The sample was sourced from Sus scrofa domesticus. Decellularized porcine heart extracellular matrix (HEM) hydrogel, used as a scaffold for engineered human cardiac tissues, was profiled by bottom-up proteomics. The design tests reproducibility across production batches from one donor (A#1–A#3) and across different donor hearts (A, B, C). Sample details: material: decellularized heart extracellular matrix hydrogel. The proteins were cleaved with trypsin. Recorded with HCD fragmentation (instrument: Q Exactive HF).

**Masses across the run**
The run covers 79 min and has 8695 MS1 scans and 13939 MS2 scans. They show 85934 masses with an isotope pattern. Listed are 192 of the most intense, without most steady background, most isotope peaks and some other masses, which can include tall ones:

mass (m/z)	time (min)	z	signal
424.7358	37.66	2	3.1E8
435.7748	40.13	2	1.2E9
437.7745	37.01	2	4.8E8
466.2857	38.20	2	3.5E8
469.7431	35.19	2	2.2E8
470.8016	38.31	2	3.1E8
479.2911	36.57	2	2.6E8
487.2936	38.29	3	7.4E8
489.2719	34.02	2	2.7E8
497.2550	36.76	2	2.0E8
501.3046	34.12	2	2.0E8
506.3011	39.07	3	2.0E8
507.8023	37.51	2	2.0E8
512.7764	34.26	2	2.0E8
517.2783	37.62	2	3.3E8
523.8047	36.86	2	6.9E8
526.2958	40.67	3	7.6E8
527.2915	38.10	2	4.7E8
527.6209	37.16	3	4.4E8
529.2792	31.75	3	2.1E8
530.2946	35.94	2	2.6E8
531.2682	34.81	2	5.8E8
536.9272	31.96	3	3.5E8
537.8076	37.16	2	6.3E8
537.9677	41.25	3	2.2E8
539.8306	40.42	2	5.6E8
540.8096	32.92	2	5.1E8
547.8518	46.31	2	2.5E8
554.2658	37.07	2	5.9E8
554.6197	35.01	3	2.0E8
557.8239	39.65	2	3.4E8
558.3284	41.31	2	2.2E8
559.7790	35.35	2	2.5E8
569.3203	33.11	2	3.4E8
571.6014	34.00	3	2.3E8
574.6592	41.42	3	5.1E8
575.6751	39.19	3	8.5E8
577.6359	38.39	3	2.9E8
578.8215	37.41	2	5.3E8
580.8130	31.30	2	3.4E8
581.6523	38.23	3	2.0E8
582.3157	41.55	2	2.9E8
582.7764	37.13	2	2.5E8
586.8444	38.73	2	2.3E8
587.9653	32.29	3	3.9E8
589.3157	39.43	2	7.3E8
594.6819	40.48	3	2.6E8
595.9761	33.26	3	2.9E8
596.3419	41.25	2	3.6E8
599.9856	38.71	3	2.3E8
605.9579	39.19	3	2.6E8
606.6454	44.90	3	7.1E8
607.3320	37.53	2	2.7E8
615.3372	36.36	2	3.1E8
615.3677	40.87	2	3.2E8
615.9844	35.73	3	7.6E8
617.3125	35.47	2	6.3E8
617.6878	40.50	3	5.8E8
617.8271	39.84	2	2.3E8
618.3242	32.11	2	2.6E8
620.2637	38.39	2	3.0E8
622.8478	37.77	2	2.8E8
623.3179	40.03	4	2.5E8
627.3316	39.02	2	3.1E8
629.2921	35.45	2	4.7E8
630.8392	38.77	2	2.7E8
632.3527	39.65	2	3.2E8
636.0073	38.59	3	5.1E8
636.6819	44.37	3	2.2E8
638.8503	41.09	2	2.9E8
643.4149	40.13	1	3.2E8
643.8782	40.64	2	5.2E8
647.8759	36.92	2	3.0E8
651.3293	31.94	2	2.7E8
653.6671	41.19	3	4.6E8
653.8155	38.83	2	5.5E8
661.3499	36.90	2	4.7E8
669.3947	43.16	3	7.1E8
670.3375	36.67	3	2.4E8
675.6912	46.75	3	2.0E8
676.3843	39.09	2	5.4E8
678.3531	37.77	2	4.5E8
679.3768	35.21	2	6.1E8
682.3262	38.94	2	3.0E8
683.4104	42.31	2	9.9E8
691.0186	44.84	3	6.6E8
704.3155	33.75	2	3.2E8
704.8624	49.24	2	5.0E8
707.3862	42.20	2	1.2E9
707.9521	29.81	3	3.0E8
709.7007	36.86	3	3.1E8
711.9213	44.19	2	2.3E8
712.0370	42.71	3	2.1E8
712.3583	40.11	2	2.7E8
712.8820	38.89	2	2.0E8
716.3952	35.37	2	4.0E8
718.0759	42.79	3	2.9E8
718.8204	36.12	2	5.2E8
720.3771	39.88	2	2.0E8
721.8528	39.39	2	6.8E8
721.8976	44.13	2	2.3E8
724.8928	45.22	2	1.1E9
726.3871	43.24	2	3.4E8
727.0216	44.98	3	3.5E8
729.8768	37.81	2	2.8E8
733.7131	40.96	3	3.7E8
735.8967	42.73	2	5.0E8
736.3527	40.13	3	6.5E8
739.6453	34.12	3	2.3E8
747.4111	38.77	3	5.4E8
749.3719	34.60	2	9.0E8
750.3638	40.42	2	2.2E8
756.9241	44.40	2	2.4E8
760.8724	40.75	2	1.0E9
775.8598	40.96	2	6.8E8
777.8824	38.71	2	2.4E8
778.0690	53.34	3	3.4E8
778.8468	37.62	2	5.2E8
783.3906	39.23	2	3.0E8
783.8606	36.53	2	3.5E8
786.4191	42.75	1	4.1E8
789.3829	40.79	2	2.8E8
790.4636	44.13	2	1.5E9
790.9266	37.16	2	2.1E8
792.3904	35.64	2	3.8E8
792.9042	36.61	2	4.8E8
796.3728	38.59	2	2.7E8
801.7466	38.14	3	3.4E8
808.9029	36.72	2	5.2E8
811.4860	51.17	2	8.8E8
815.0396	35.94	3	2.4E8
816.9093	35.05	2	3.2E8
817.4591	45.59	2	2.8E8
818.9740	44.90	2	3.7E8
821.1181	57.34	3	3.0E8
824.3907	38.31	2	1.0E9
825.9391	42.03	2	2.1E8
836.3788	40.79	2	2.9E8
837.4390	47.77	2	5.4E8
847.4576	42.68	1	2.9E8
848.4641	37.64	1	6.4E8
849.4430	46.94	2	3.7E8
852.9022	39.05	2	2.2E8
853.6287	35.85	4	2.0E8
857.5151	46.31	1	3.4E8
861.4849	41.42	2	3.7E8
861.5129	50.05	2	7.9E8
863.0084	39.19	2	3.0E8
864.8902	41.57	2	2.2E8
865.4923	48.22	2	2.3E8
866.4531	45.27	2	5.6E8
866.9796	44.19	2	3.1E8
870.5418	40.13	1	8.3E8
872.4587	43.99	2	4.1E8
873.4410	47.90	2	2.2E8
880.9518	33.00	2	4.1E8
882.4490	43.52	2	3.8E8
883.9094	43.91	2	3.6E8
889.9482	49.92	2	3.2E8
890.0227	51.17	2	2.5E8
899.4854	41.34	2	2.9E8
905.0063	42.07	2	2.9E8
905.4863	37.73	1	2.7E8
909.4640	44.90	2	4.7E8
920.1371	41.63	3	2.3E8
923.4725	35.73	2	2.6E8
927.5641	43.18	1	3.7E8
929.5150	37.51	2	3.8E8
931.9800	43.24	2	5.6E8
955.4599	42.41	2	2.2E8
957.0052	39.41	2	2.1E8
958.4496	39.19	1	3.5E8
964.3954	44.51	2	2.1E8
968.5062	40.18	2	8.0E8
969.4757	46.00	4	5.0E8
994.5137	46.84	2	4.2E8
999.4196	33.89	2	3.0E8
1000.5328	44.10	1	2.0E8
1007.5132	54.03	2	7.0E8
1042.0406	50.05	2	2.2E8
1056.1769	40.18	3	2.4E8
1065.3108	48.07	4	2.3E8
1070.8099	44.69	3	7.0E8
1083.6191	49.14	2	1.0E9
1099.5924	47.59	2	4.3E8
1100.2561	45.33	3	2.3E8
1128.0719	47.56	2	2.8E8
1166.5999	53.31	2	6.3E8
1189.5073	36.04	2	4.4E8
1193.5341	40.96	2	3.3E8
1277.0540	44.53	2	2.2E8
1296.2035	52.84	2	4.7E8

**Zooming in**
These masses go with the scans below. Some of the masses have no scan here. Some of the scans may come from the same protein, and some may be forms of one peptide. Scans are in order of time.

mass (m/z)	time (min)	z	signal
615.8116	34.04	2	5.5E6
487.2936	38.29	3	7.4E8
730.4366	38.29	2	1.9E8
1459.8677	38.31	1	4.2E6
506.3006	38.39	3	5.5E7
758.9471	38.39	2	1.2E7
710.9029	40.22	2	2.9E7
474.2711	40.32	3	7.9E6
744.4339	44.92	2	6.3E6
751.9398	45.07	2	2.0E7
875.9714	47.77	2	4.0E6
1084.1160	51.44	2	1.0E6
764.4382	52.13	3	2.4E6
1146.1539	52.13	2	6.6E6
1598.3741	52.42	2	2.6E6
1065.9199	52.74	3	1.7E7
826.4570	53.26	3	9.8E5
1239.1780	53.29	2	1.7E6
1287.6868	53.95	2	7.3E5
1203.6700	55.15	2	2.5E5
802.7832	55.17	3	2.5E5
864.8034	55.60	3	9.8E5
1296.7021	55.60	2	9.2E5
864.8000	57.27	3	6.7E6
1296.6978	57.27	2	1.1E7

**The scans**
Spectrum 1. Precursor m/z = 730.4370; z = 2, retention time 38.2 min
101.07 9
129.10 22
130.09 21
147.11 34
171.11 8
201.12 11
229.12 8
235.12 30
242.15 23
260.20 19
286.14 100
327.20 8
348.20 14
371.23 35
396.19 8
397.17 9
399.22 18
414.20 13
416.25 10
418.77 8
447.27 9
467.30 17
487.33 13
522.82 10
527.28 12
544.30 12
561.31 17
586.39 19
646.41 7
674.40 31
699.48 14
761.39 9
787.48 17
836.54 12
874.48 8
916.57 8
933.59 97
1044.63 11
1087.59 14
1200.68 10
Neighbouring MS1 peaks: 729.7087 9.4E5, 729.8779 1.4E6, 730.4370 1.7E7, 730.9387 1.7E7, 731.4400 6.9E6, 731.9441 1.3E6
Candidates:
- IGDLQPHIVNLLK [0.99]
Protein: Collagen alpha-3(VI) chain (COL6A3, A0A8D0XST9)
Peak identities:
147.11,y1
260.20,y2
487.33,y4
586.39,y5
699.48,y6
836.54,y7
418.77,y7++
933.59,y8
467.30,y8++
171.11,b2
286.14,b3
399.22,b4
527.28,b5
761.39,b7
874.48,b8
1087.59,b10
544.30,b10++
1200.68,b11
129.10,y1-H2O
130.09,y1-NH3
916.57,y8-NH3
1044.63,y9-NH3
522.82,y9-NH3++
371.23,a4
201.12,internal DL-CO
229.12,internal DL
235.12,internal PH
242.15,internal LQ
327.20,internal IVN
348.20,internal PHI
414.20,internal GDLQ
447.27,internal PHIV
561.31,internal PHIVN
674.40,internal PHIVNL
101.07,imm(Q)

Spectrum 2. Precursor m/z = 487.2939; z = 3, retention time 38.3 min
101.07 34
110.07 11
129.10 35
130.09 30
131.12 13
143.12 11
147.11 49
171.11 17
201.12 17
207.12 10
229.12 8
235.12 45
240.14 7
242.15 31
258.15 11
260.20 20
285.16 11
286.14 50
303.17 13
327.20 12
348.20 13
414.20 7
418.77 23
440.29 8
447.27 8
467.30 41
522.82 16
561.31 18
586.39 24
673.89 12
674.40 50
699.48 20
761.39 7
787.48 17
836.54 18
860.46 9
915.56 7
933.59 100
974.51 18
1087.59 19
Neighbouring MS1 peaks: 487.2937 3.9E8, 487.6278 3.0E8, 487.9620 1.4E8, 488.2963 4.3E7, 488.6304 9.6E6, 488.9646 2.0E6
Same neutral mass as scan 1, at another charge and at about the same time. Recurring here: that scan's y1, y2, y5, y6, y7, y7++, y8 and y8++.
Candidates:
- IGDLQPHIVNLLK [0.99]
Protein: Collagen alpha-3(VI) chain (COL6A3, A0A8D0XST9)
Peak identities:
147.11,y1
260.20,y2
586.39,y5
699.48,y6
836.54,y7
418.77,y7++
933.59,y8
467.30,y8++
673.89,y12++
171.11,b2
286.14,b3
761.39,b7
1087.59,b10
129.10,y1-H2O
130.09,y1-NH3
522.82,y9-NH3++
143.12,a2
258.15,a3
201.12,internal DL-CO
207.12,internal PH-CO
229.12,internal DL
235.12,internal PH
242.15,internal LQ
327.20,internal IVN
348.20,internal PHI
414.20,internal GDLQ
440.29,internal IVNL
447.27,internal PHIV
561.31,internal PHIVN
674.40,internal PHIVNL
101.07,imm(Q)
110.07,imm(H)

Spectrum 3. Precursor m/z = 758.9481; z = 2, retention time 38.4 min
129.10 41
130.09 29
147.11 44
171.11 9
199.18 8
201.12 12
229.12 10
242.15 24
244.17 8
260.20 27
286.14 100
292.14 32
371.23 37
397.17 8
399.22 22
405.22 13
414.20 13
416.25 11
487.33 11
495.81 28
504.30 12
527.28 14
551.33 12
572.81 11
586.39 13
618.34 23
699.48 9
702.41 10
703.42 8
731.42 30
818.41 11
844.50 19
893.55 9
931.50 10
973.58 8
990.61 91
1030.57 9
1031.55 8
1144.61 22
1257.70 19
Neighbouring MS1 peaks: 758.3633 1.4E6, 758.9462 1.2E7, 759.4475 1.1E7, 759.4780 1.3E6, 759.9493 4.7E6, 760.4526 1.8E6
Against scan 2, the neutral mass is about 57.02 Da heavier. Recurring here: scan 2's b2, b3, y1, y2, y5 and y6. Moved by the same mass, divided by the ion's charge: scan 2's b7 to 818.41, b10 to 1144.61, y7 to 893.55, y8 to 990.61, y8++ to 495.81.
Candidates:
- IGDLQPH[Carbamidomethyl]IVNLLK [0.90]
Protein: Collagen alpha-3(VI) chain (COL6A3, A0A8D0XST9)
Peak identities:
147.11,y1
260.20,y2
487.33,y4
586.39,y5
699.48,y6
893.55,y7
990.61,y8
495.81,y8++
702.41,y12++
171.11,b2
286.14,b3
399.22,b4
527.28,b5
818.41,b7
931.50,b8
1030.57,b9
1144.61,b10
572.81,b10++
1257.70,b11
129.10,y1-H2O
130.09,y1-NH3
973.58,y8-NH3
551.33,y9-NH3++
371.23,a4
201.12,internal DL-CO
229.12,internal DL
242.15,internal LQ
292.14,internal PH[Carbamidomethyl]
405.22,internal PH[Carbamidomethyl]I
414.20,internal GDLQ
504.30,internal PH[Carbamidomethyl]IV
618.34,internal PH[Carbamidomethyl]IVN
731.42,internal PH[Carbamidomethyl]IVNL

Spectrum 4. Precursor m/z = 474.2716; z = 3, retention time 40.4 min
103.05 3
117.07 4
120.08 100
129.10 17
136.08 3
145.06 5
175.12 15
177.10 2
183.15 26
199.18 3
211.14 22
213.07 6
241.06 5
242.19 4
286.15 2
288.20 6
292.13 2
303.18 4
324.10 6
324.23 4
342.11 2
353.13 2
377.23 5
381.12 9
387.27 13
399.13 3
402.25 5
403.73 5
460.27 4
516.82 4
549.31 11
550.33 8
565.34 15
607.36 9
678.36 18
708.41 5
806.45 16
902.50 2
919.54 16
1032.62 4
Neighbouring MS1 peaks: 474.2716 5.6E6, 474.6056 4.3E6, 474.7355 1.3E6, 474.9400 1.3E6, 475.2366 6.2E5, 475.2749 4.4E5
Candidates:
- SGFPLLKEFVQR [0.99]
Protein: Collagen alpha-3(VI) chain (COL6A3, A0A8D0XST9)
Peak identities:
175.12,y1
303.18,y2
402.25,y3
549.31,y4
678.36,y5
806.45,y6
403.73,y6++
919.54,y7
460.27,y7++
1032.62,y8
516.82,y8++
565.34,y9++
377.23,y9+++
145.06,b2
292.13,b3
286.15,y2-NH3
902.50,y7-NH3
117.07,a2
183.15,internal PL-CO
211.14,internal PL
242.19,internal LK
324.23,internal PLL
120.08,imm(F)

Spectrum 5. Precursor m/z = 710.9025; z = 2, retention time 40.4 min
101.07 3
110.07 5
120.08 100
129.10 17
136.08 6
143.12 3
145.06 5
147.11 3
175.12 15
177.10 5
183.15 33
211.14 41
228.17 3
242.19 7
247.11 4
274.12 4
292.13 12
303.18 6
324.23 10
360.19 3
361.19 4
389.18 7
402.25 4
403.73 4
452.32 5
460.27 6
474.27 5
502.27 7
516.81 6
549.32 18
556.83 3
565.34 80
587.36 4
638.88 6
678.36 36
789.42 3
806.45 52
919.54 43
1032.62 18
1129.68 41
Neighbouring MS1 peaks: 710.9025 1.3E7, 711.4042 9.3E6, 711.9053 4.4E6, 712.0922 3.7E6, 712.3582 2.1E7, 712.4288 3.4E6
The same neutral mass as scan 4, at another charge and at about the same time. The peaks in common include scan 4's y5, y6, y6++, y7, y7++, y8, y8++ and y9++.
Candidates:
- SGFPLLKEFVQR [0.99]
Protein: Collagen alpha-3(VI) chain (COL6A3, A0A8D0XST9)
Peak identities:
175.12,y1
303.18,y2
402.25,y3
549.32,y4
678.36,y5
806.45,y6
403.73,y6++
919.54,y7
460.27,y7++
1032.62,y8
516.81,y8++
1129.68,y9
565.34,y9++
638.88,y10++
145.06,b2
292.13,b3
389.18,b4
502.27,b5
789.42,y6-NH3
556.83,y9-NH3++
274.12,b3-H2O
361.19,a4
474.27,a5
183.15,internal PL-CO
211.14,internal PL
242.19,internal LK
324.23,internal PLL
452.32,internal PLLK
101.07,imm(Q)
120.08,imm(F)

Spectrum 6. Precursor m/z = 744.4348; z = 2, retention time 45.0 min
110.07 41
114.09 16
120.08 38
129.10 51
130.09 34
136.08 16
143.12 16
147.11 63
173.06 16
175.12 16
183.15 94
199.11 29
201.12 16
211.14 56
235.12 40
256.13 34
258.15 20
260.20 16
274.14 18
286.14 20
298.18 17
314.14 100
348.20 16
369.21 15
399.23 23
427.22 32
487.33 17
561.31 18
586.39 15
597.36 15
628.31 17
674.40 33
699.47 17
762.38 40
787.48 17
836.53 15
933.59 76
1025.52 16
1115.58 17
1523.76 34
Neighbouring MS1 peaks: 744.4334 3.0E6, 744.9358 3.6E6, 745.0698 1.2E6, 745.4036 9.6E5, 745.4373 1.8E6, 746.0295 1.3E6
Compared with scan 2, the neutral mass is about 28.00 Da heavier. Shared peaks include that scan's y1, y2, y5, y6, y7 and y8. Shifted by that mass: that scan's b2 to 199.11, b3 to 314.14, b10 to 1115.58.
Candidates:
- [Formyl]-IGDLQPHIVNLLK [0.85]
Protein: Collagen alpha-3(VI) chain (COL6A3, A0A8D0XST9)
Peak identities:
147.11,y1
260.20,y2
487.33,y4
586.39,y5
699.47,y6
836.53,y7
933.59,y8
199.11,b2
314.14,b3
427.22,b4
1115.58,b10
129.10,y1-H2O
130.09,y1-NH3
114.09,a1
286.14,a3
399.23,a4
173.06,internal GD
235.12,internal PH
348.20,internal PHI
561.31,internal PHIVN
110.07,imm(H)

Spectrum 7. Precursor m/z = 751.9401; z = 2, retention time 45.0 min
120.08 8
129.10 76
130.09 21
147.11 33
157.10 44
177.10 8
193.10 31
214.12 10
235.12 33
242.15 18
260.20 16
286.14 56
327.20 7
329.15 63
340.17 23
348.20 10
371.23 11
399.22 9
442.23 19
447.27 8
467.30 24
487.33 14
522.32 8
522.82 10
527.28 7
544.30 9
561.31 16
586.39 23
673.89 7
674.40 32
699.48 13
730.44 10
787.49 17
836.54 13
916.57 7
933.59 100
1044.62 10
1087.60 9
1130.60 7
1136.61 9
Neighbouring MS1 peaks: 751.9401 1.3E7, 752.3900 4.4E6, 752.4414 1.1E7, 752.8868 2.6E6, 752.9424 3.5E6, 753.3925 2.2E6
Against scan 3, the neutral mass is about 14.02 Da lighter. Shared peaks include that scan's y1, y2, y4, y5 and y6. Shifted by that mass: that scan's b2 to 157.10 (b1 here), b10 to 1130.60.
Candidates:
- [Carbamyl]-IGDLQPHIVNLLK [0.90]
Protein: Collagen alpha-3(VI) chain (COL6A3, A0A8D0XST9)
Peak identities:
147.11,y1
260.20,y2
487.33,y4
586.39,y5
699.48,y6
836.54,y7
933.59,y8
467.30,y8++
673.89,y12++
157.10,b1
214.12,b2
329.15,b3
442.23,b4
1130.60,b10
130.09,y1-NH3
916.57,y8-NH3
1044.62,y9-NH3
522.82,y9-NH3++
129.10,a1
235.12,internal PH
242.15,internal LQ
286.14,internal GDL
327.20,internal IVN
348.20,internal PHI
447.27,internal PHIV
561.31,internal PHIVN
674.40,internal PHIVNL

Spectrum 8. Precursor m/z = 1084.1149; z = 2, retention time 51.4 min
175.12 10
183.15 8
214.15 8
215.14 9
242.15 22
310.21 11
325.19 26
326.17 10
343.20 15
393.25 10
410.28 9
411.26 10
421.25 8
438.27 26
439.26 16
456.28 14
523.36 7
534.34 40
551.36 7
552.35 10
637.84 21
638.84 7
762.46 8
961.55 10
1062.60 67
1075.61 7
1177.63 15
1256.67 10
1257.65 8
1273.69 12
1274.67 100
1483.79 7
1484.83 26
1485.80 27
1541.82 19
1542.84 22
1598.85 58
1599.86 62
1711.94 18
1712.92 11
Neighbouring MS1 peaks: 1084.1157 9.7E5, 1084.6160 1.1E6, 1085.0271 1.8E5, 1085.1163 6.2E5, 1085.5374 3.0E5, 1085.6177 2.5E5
Candidates:
- QLTLLGGPIPN[Deamidated]TGAALDFVLR [0.99]
Protein: Collagen alpha-3(VI) chain (COL6A3, A0A8D0XST9)
Peak identities:
175.12,y1
534.34,y4
762.46,y6
961.55,y9
1062.60,y10
1177.63,y11
1274.67,y12
637.84,y12++
1484.83,y14
1541.82,y15
1598.85,y16
1711.94,y17
242.15,b2
343.20,b3
456.28,b4
1256.67,y12-H2O
1257.65,y12-NH3
325.19,b3-H2O
326.17,b3-NH3
438.27,b4-H2O
439.26,b4-NH3
551.36,b5-H2O
552.35,b5-NH3
214.15,a2
1075.61,prec-NH3++
215.14,internal LT
1542.84,y15 isotope
1599.86,y16 isotope

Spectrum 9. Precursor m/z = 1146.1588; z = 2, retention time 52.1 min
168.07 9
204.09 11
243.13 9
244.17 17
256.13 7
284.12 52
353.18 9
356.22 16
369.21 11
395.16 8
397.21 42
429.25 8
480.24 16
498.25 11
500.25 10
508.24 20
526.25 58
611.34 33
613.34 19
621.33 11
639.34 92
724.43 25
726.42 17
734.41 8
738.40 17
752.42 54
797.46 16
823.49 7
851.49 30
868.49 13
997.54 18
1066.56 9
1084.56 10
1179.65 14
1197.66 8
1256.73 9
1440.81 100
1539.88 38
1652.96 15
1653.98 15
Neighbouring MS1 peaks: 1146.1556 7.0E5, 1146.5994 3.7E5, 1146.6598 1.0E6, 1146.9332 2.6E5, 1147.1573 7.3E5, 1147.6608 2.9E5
Candidates:
- PGELELIVPSPAFILAAESLPK [0.90]
Protein: Collagen alpha-3(VI) chain (COL6A3, A0A8D0XST9)
Peak identities:
244.17,y2
1256.73,y12
1440.81,y14
1539.88,y15
1652.96,y16
284.12,b3
397.21,b4
526.25,b5
639.34,b6
752.42,b7
851.49,b8
508.24,b5-H2O
621.33,b6-H2O
734.41,b7-H2O
256.13,a3
369.21,a4
611.34,a6
724.43,a7
823.49,a8
243.13,internal EL
353.18,internal PSPA
356.22,internal LEL
429.25,internal PAFI
500.25,internal PSPAF
613.34,internal PSPAFI

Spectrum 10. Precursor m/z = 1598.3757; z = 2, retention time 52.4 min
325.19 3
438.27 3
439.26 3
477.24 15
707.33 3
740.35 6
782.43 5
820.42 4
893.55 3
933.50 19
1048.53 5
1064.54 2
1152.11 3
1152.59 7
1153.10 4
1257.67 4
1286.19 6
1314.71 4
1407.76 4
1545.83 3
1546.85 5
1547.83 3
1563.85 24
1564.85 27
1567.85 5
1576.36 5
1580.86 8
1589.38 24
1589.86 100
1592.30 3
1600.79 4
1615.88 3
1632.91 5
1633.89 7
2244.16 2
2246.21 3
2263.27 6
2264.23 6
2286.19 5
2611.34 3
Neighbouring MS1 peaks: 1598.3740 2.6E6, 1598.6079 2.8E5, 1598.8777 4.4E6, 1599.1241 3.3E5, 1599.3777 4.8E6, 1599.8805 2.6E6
Candidates:
- QLTLLGGPIPNTGAALDFVLRDILTESAGSR [0.60]
Protein: Collagen alpha-3(VI) chain (COL6A3, A0A8D0XST9), if the peptide is right
Peak identities:
477.24,y5
707.33,y7
820.42,y8
933.50,y9
1048.53,y10
1563.85,y14
1152.11,y22++
893.55,b9
1632.91,b17
2263.27,b22
1545.83,y14-H2O
2286.19,y22-NH3
325.19,b3-H2O
438.27,b4-H2O
439.26,b4-NH3
1615.88,b17-NH3
2246.21,b22-NH3
1589.38,prec-H2O++
1589.86,prec-NH3++
1564.85,y14 isotope

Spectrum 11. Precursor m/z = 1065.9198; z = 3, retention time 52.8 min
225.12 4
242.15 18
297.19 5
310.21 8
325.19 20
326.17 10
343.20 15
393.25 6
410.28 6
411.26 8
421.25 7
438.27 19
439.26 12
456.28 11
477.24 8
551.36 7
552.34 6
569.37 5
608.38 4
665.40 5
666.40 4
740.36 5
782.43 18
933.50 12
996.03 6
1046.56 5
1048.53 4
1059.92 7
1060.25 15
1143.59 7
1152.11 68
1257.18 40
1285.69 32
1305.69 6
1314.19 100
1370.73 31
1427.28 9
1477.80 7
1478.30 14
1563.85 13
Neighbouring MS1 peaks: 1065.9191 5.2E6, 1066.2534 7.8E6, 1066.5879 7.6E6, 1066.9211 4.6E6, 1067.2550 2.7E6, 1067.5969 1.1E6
Against scan 8, the neutral mass is about 1028.52 Da heavier. Recurring here: that scan's b2, b3 and b4. Shifted by that mass, divided by the ion's charge: scan 8's y12++ to 1152.11 (y22++ here).
Candidates:
- QLTLLGGPIPNTGAALDFVLRDILTESAGSR [0.90]
Protein: Collagen alpha-3(VI) chain (COL6A3, A0A8D0XST9)
Peak identities:
477.24,y5
933.50,y9
1048.53,y10
1563.85,y14
782.43,y14++
996.03,y19++
1046.56,y20++
1152.11,y22++
1257.18,y24++
1285.69,y25++
1314.19,y26++
1370.73,y27++
1427.28,y28++
1477.80,y29++
242.15,b2
343.20,b3
456.28,b4
569.37,b5
1143.59,y22-NH3++
1305.69,y26-NH3++
225.12,b2-NH3
325.19,b3-H2O
326.17,b3-NH3
438.27,b4-H2O
439.26,b4-NH3
551.36,b5-H2O
552.34,b5-NH3
608.38,b6-H2O
665.40,b7-H2O
1059.92,prec-H2O+++
1060.25,prec-NH3+++
1478.30,y29++ isotope

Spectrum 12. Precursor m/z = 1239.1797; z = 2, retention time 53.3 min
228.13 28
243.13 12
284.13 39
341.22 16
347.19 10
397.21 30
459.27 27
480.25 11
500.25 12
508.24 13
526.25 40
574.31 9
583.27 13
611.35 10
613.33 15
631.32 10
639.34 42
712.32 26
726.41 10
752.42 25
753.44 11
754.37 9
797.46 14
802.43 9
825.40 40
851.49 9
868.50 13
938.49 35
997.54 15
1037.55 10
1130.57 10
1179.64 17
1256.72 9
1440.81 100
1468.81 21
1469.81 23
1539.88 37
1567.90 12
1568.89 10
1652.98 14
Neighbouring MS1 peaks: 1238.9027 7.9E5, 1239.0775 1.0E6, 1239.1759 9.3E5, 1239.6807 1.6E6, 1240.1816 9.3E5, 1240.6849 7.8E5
Compared with scan 9, the neutral mass is about 186.04 Da heavier. Recurring here: that scan's y12, y14, y15 and y16. Shifted by that mass: that scan's b8 to 1037.55 (b10 here).
Candidates:
- ADPGELELIVPSPAFILAAESLPK [0.90]
Protein: Collagen alpha-3(VI) chain (COL6A3, A0A8D0XST9)
Peak identities:
1256.72,y12
1440.81,y14
1539.88,y15
1652.98,y16
284.13,b3
583.27,b6
712.32,b7
825.40,b8
938.49,b9
1037.55,b10
397.21,internal PGEL
500.25,internal PSPAF
526.25,internal PGELE
613.33,internal PSPAFI
639.34,internal PGELEL

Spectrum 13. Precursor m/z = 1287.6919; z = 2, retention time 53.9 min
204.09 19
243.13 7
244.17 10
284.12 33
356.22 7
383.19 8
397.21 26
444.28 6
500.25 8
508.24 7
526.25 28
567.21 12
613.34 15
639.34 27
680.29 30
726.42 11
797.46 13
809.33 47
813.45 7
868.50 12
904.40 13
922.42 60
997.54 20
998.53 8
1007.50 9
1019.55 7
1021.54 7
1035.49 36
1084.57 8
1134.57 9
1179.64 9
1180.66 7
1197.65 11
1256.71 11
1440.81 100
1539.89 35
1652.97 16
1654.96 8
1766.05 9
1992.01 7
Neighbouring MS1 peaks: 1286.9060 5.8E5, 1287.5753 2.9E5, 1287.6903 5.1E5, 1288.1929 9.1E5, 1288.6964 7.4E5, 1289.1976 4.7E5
Candidates:
- N[Ammonia-loss]ADPGELELIVPSPAFILAAESLPK [0.35]
Protein: Collagen alpha-3(VI) chain (COL6A3, A0A8D0XST9), if the peptide is right
Peak identities:
244.17,y2
444.28,y4
1440.81,y14
1539.89,y15
1652.97,y16
1766.05,y17
567.21,b6
680.29,b7
809.33,b8
922.42,b9
1035.49,b10
1134.57,b11
904.40,b9-H2O
1007.50,a10
243.13,internal EL
284.12,internal ADP
356.22,internal LEL
397.21,internal PGEL
500.25,internal PSPAF
526.25,internal PGELE
639.34,internal PGELEL

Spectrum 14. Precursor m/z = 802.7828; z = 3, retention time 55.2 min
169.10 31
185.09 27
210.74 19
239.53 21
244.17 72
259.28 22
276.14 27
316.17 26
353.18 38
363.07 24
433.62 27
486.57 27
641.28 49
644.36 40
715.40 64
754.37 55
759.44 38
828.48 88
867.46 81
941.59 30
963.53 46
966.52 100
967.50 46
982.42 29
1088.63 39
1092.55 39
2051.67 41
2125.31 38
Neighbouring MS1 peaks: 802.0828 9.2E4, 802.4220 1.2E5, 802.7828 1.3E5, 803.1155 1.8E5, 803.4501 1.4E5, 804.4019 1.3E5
Relative to scan 12, this peptide measures about 71.02 Da lighter. Moved by the same mass: that scan's b8 to 754.37 (b7 here), b9 to 867.46 (b8 here), b10 to 966.52 (b9 here).
Candidates:
- DPGELELIVPSPAFILAAESLPK [0.90]
Protein: Collagen alpha-3(VI) chain (COL6A3, A0A8D0XST9)
Peak identities:
244.17,y2
644.36,y6
715.40,y7
828.48,y8
1088.63,y10
641.28,b6
754.37,b7
867.46,b8
966.52,b9
185.09,a2
169.10,internal PA
316.17,internal PAF
353.18,internal PSPA

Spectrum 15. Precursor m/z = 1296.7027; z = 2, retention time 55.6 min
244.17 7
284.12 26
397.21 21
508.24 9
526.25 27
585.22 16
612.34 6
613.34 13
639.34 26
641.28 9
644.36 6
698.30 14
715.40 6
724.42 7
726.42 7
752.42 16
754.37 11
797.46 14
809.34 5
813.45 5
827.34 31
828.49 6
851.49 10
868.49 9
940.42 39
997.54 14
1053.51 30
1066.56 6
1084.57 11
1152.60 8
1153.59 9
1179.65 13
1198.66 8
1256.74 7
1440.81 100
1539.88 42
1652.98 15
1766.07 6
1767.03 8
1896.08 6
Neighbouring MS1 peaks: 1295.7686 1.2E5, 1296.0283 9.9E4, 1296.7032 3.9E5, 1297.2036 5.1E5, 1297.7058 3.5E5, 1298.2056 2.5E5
Compared with scan 12, the neutral mass is about 115.05 Da heavier. The peaks in common include that scan's y12, y14, y15 and y16. Moved by the same mass: scan 12's b6 to 698.30 (b7 here), b7 to 827.34 (b8 here), b8 to 940.42 (b9 here), b9 to 1053.51 (b10 here).
Candidates:
- N[Deamidated]ADPGELELIVPSPAFILAAESLPK [0.85]
Protein: Collagen alpha-3(VI) chain (COL6A3, A0A8D0XST9)
Peak identities:
244.17,y2
644.36,y6
715.40,y7
828.49,y8
1256.74,y12
1440.81,y14
1539.88,y15
1652.98,y16
1766.07,y17
585.22,b6
698.30,b7
827.34,b8
940.42,b9
1053.51,b10
809.34,b8-H2O
284.12,internal ADP
397.21,internal PGEL
526.25,internal PGELE
639.34,internal PGELEL

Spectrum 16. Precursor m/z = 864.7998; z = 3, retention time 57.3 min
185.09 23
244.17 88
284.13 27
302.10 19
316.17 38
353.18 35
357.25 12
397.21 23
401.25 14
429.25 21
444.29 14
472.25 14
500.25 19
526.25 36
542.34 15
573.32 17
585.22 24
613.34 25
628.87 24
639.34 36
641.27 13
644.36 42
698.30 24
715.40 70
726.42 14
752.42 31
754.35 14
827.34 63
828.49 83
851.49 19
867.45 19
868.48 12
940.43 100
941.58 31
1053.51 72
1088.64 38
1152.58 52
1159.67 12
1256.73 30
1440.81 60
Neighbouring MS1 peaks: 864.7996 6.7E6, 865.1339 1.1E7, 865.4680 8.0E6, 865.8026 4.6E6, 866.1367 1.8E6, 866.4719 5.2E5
The same neutral mass as scan 15, at another charge, but 2 min later. The peaks in common include that scan's b9, b10, y2, y6, y7, y8, y12 and y14.
Candidates:
- N[Deamidated]ADPGELELIVPSPAFILAAESLPK [0.95]
Protein: Collagen alpha-3(VI) chain (COL6A3, A0A8D0XST9)
Peak identities:
244.17,y2
357.25,y3
444.29,y4
573.32,y5
644.36,y6
715.40,y7
828.49,y8
941.58,y9
1088.64,y10
1159.67,y11
1256.73,y12
628.87,y12++
1440.81,y14
302.10,b3
585.22,b6
698.30,b7
827.34,b8
940.43,b9
1053.51,b10
1152.58,b11
185.09,internal PS
284.13,internal ADP
316.17,internal PAF
353.18,internal PSPA
397.21,internal PGEL
429.25,internal PAFI
500.25,internal PSPAF
526.25,internal PGELE
542.34,internal PAFIL
613.34,internal PSPAFI
639.34,internal PGELEL

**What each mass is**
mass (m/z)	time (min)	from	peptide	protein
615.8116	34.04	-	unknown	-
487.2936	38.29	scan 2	IGDLQPHIVNLLK	COL6A3
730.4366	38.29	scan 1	IGDLQPHIVNLLK	COL6A3
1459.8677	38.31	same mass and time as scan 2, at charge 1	IGDLQPHIVNLLK	COL6A3
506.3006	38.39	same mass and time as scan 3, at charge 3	IGDLQPH[Carbamidomethyl]IVNLLK	COL6A3
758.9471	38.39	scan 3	IGDLQPH[Carbamidomethyl]IVNLLK	COL6A3
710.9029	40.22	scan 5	SGFPLLKEFVQR	COL6A3
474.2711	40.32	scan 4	SGFPLLKEFVQR	COL6A3
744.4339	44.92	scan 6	[Formyl]-IGDLQPHIVNLLK	COL6A3
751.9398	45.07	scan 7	[Carbamyl]-IGDLQPHIVNLLK	COL6A3
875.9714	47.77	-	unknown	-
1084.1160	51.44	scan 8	QLTLLGGPIPN[Deamidated]TGAALDFVLR	COL6A3
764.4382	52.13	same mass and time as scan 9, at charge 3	PGELELIVPSPAFILAAESLPK	COL6A3
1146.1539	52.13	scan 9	PGELELIVPSPAFILAAESLPK	COL6A3
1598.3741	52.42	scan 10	QLTLLGGPIPNTGAALDFVLRDILTESAGSR (uncertain)	COL6A3, if the peptide is right
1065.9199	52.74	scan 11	QLTLLGGPIPNTGAALDFVLRDILTESAGSR	COL6A3
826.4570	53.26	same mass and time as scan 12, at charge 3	ADPGELELIVPSPAFILAAESLPK	COL6A3
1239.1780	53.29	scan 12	ADPGELELIVPSPAFILAAESLPK	COL6A3
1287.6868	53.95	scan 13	N[Ammonia-loss]ADPGELELIVPSPAFILAAESLPK (only a guess)	COL6A3, if the peptide is right
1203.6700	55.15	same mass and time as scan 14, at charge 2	DPGELELIVPSPAFILAAESLPK	COL6A3
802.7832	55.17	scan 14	DPGELELIVPSPAFILAAESLPK	COL6A3
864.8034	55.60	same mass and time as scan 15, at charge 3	N[Deamidated]ADPGELELIVPSPAFILAAESLPK	COL6A3
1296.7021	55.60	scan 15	N[Deamidated]ADPGELELIVPSPAFILAAESLPK	COL6A3
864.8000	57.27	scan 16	N[Deamidated]ADPGELELIVPSPAFILAAESLPK	COL6A3
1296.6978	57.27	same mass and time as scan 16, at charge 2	N[Deamidated]ADPGELELIVPSPAFILAAESLPK	COL6A3

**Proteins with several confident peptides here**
- Scans 1, 2, 3, 4, 5, 6, 7, 8, 9, 11, 12, 14, 15 and 16: 8 peptides of Collagen alpha-3(VI) chain (COL6A3, A0A8D0XST9). These scans cover residues 976-1013, 1041-1052 and 1096-1126 of its 3191 residues. Scans 10 and 13 may belong here too.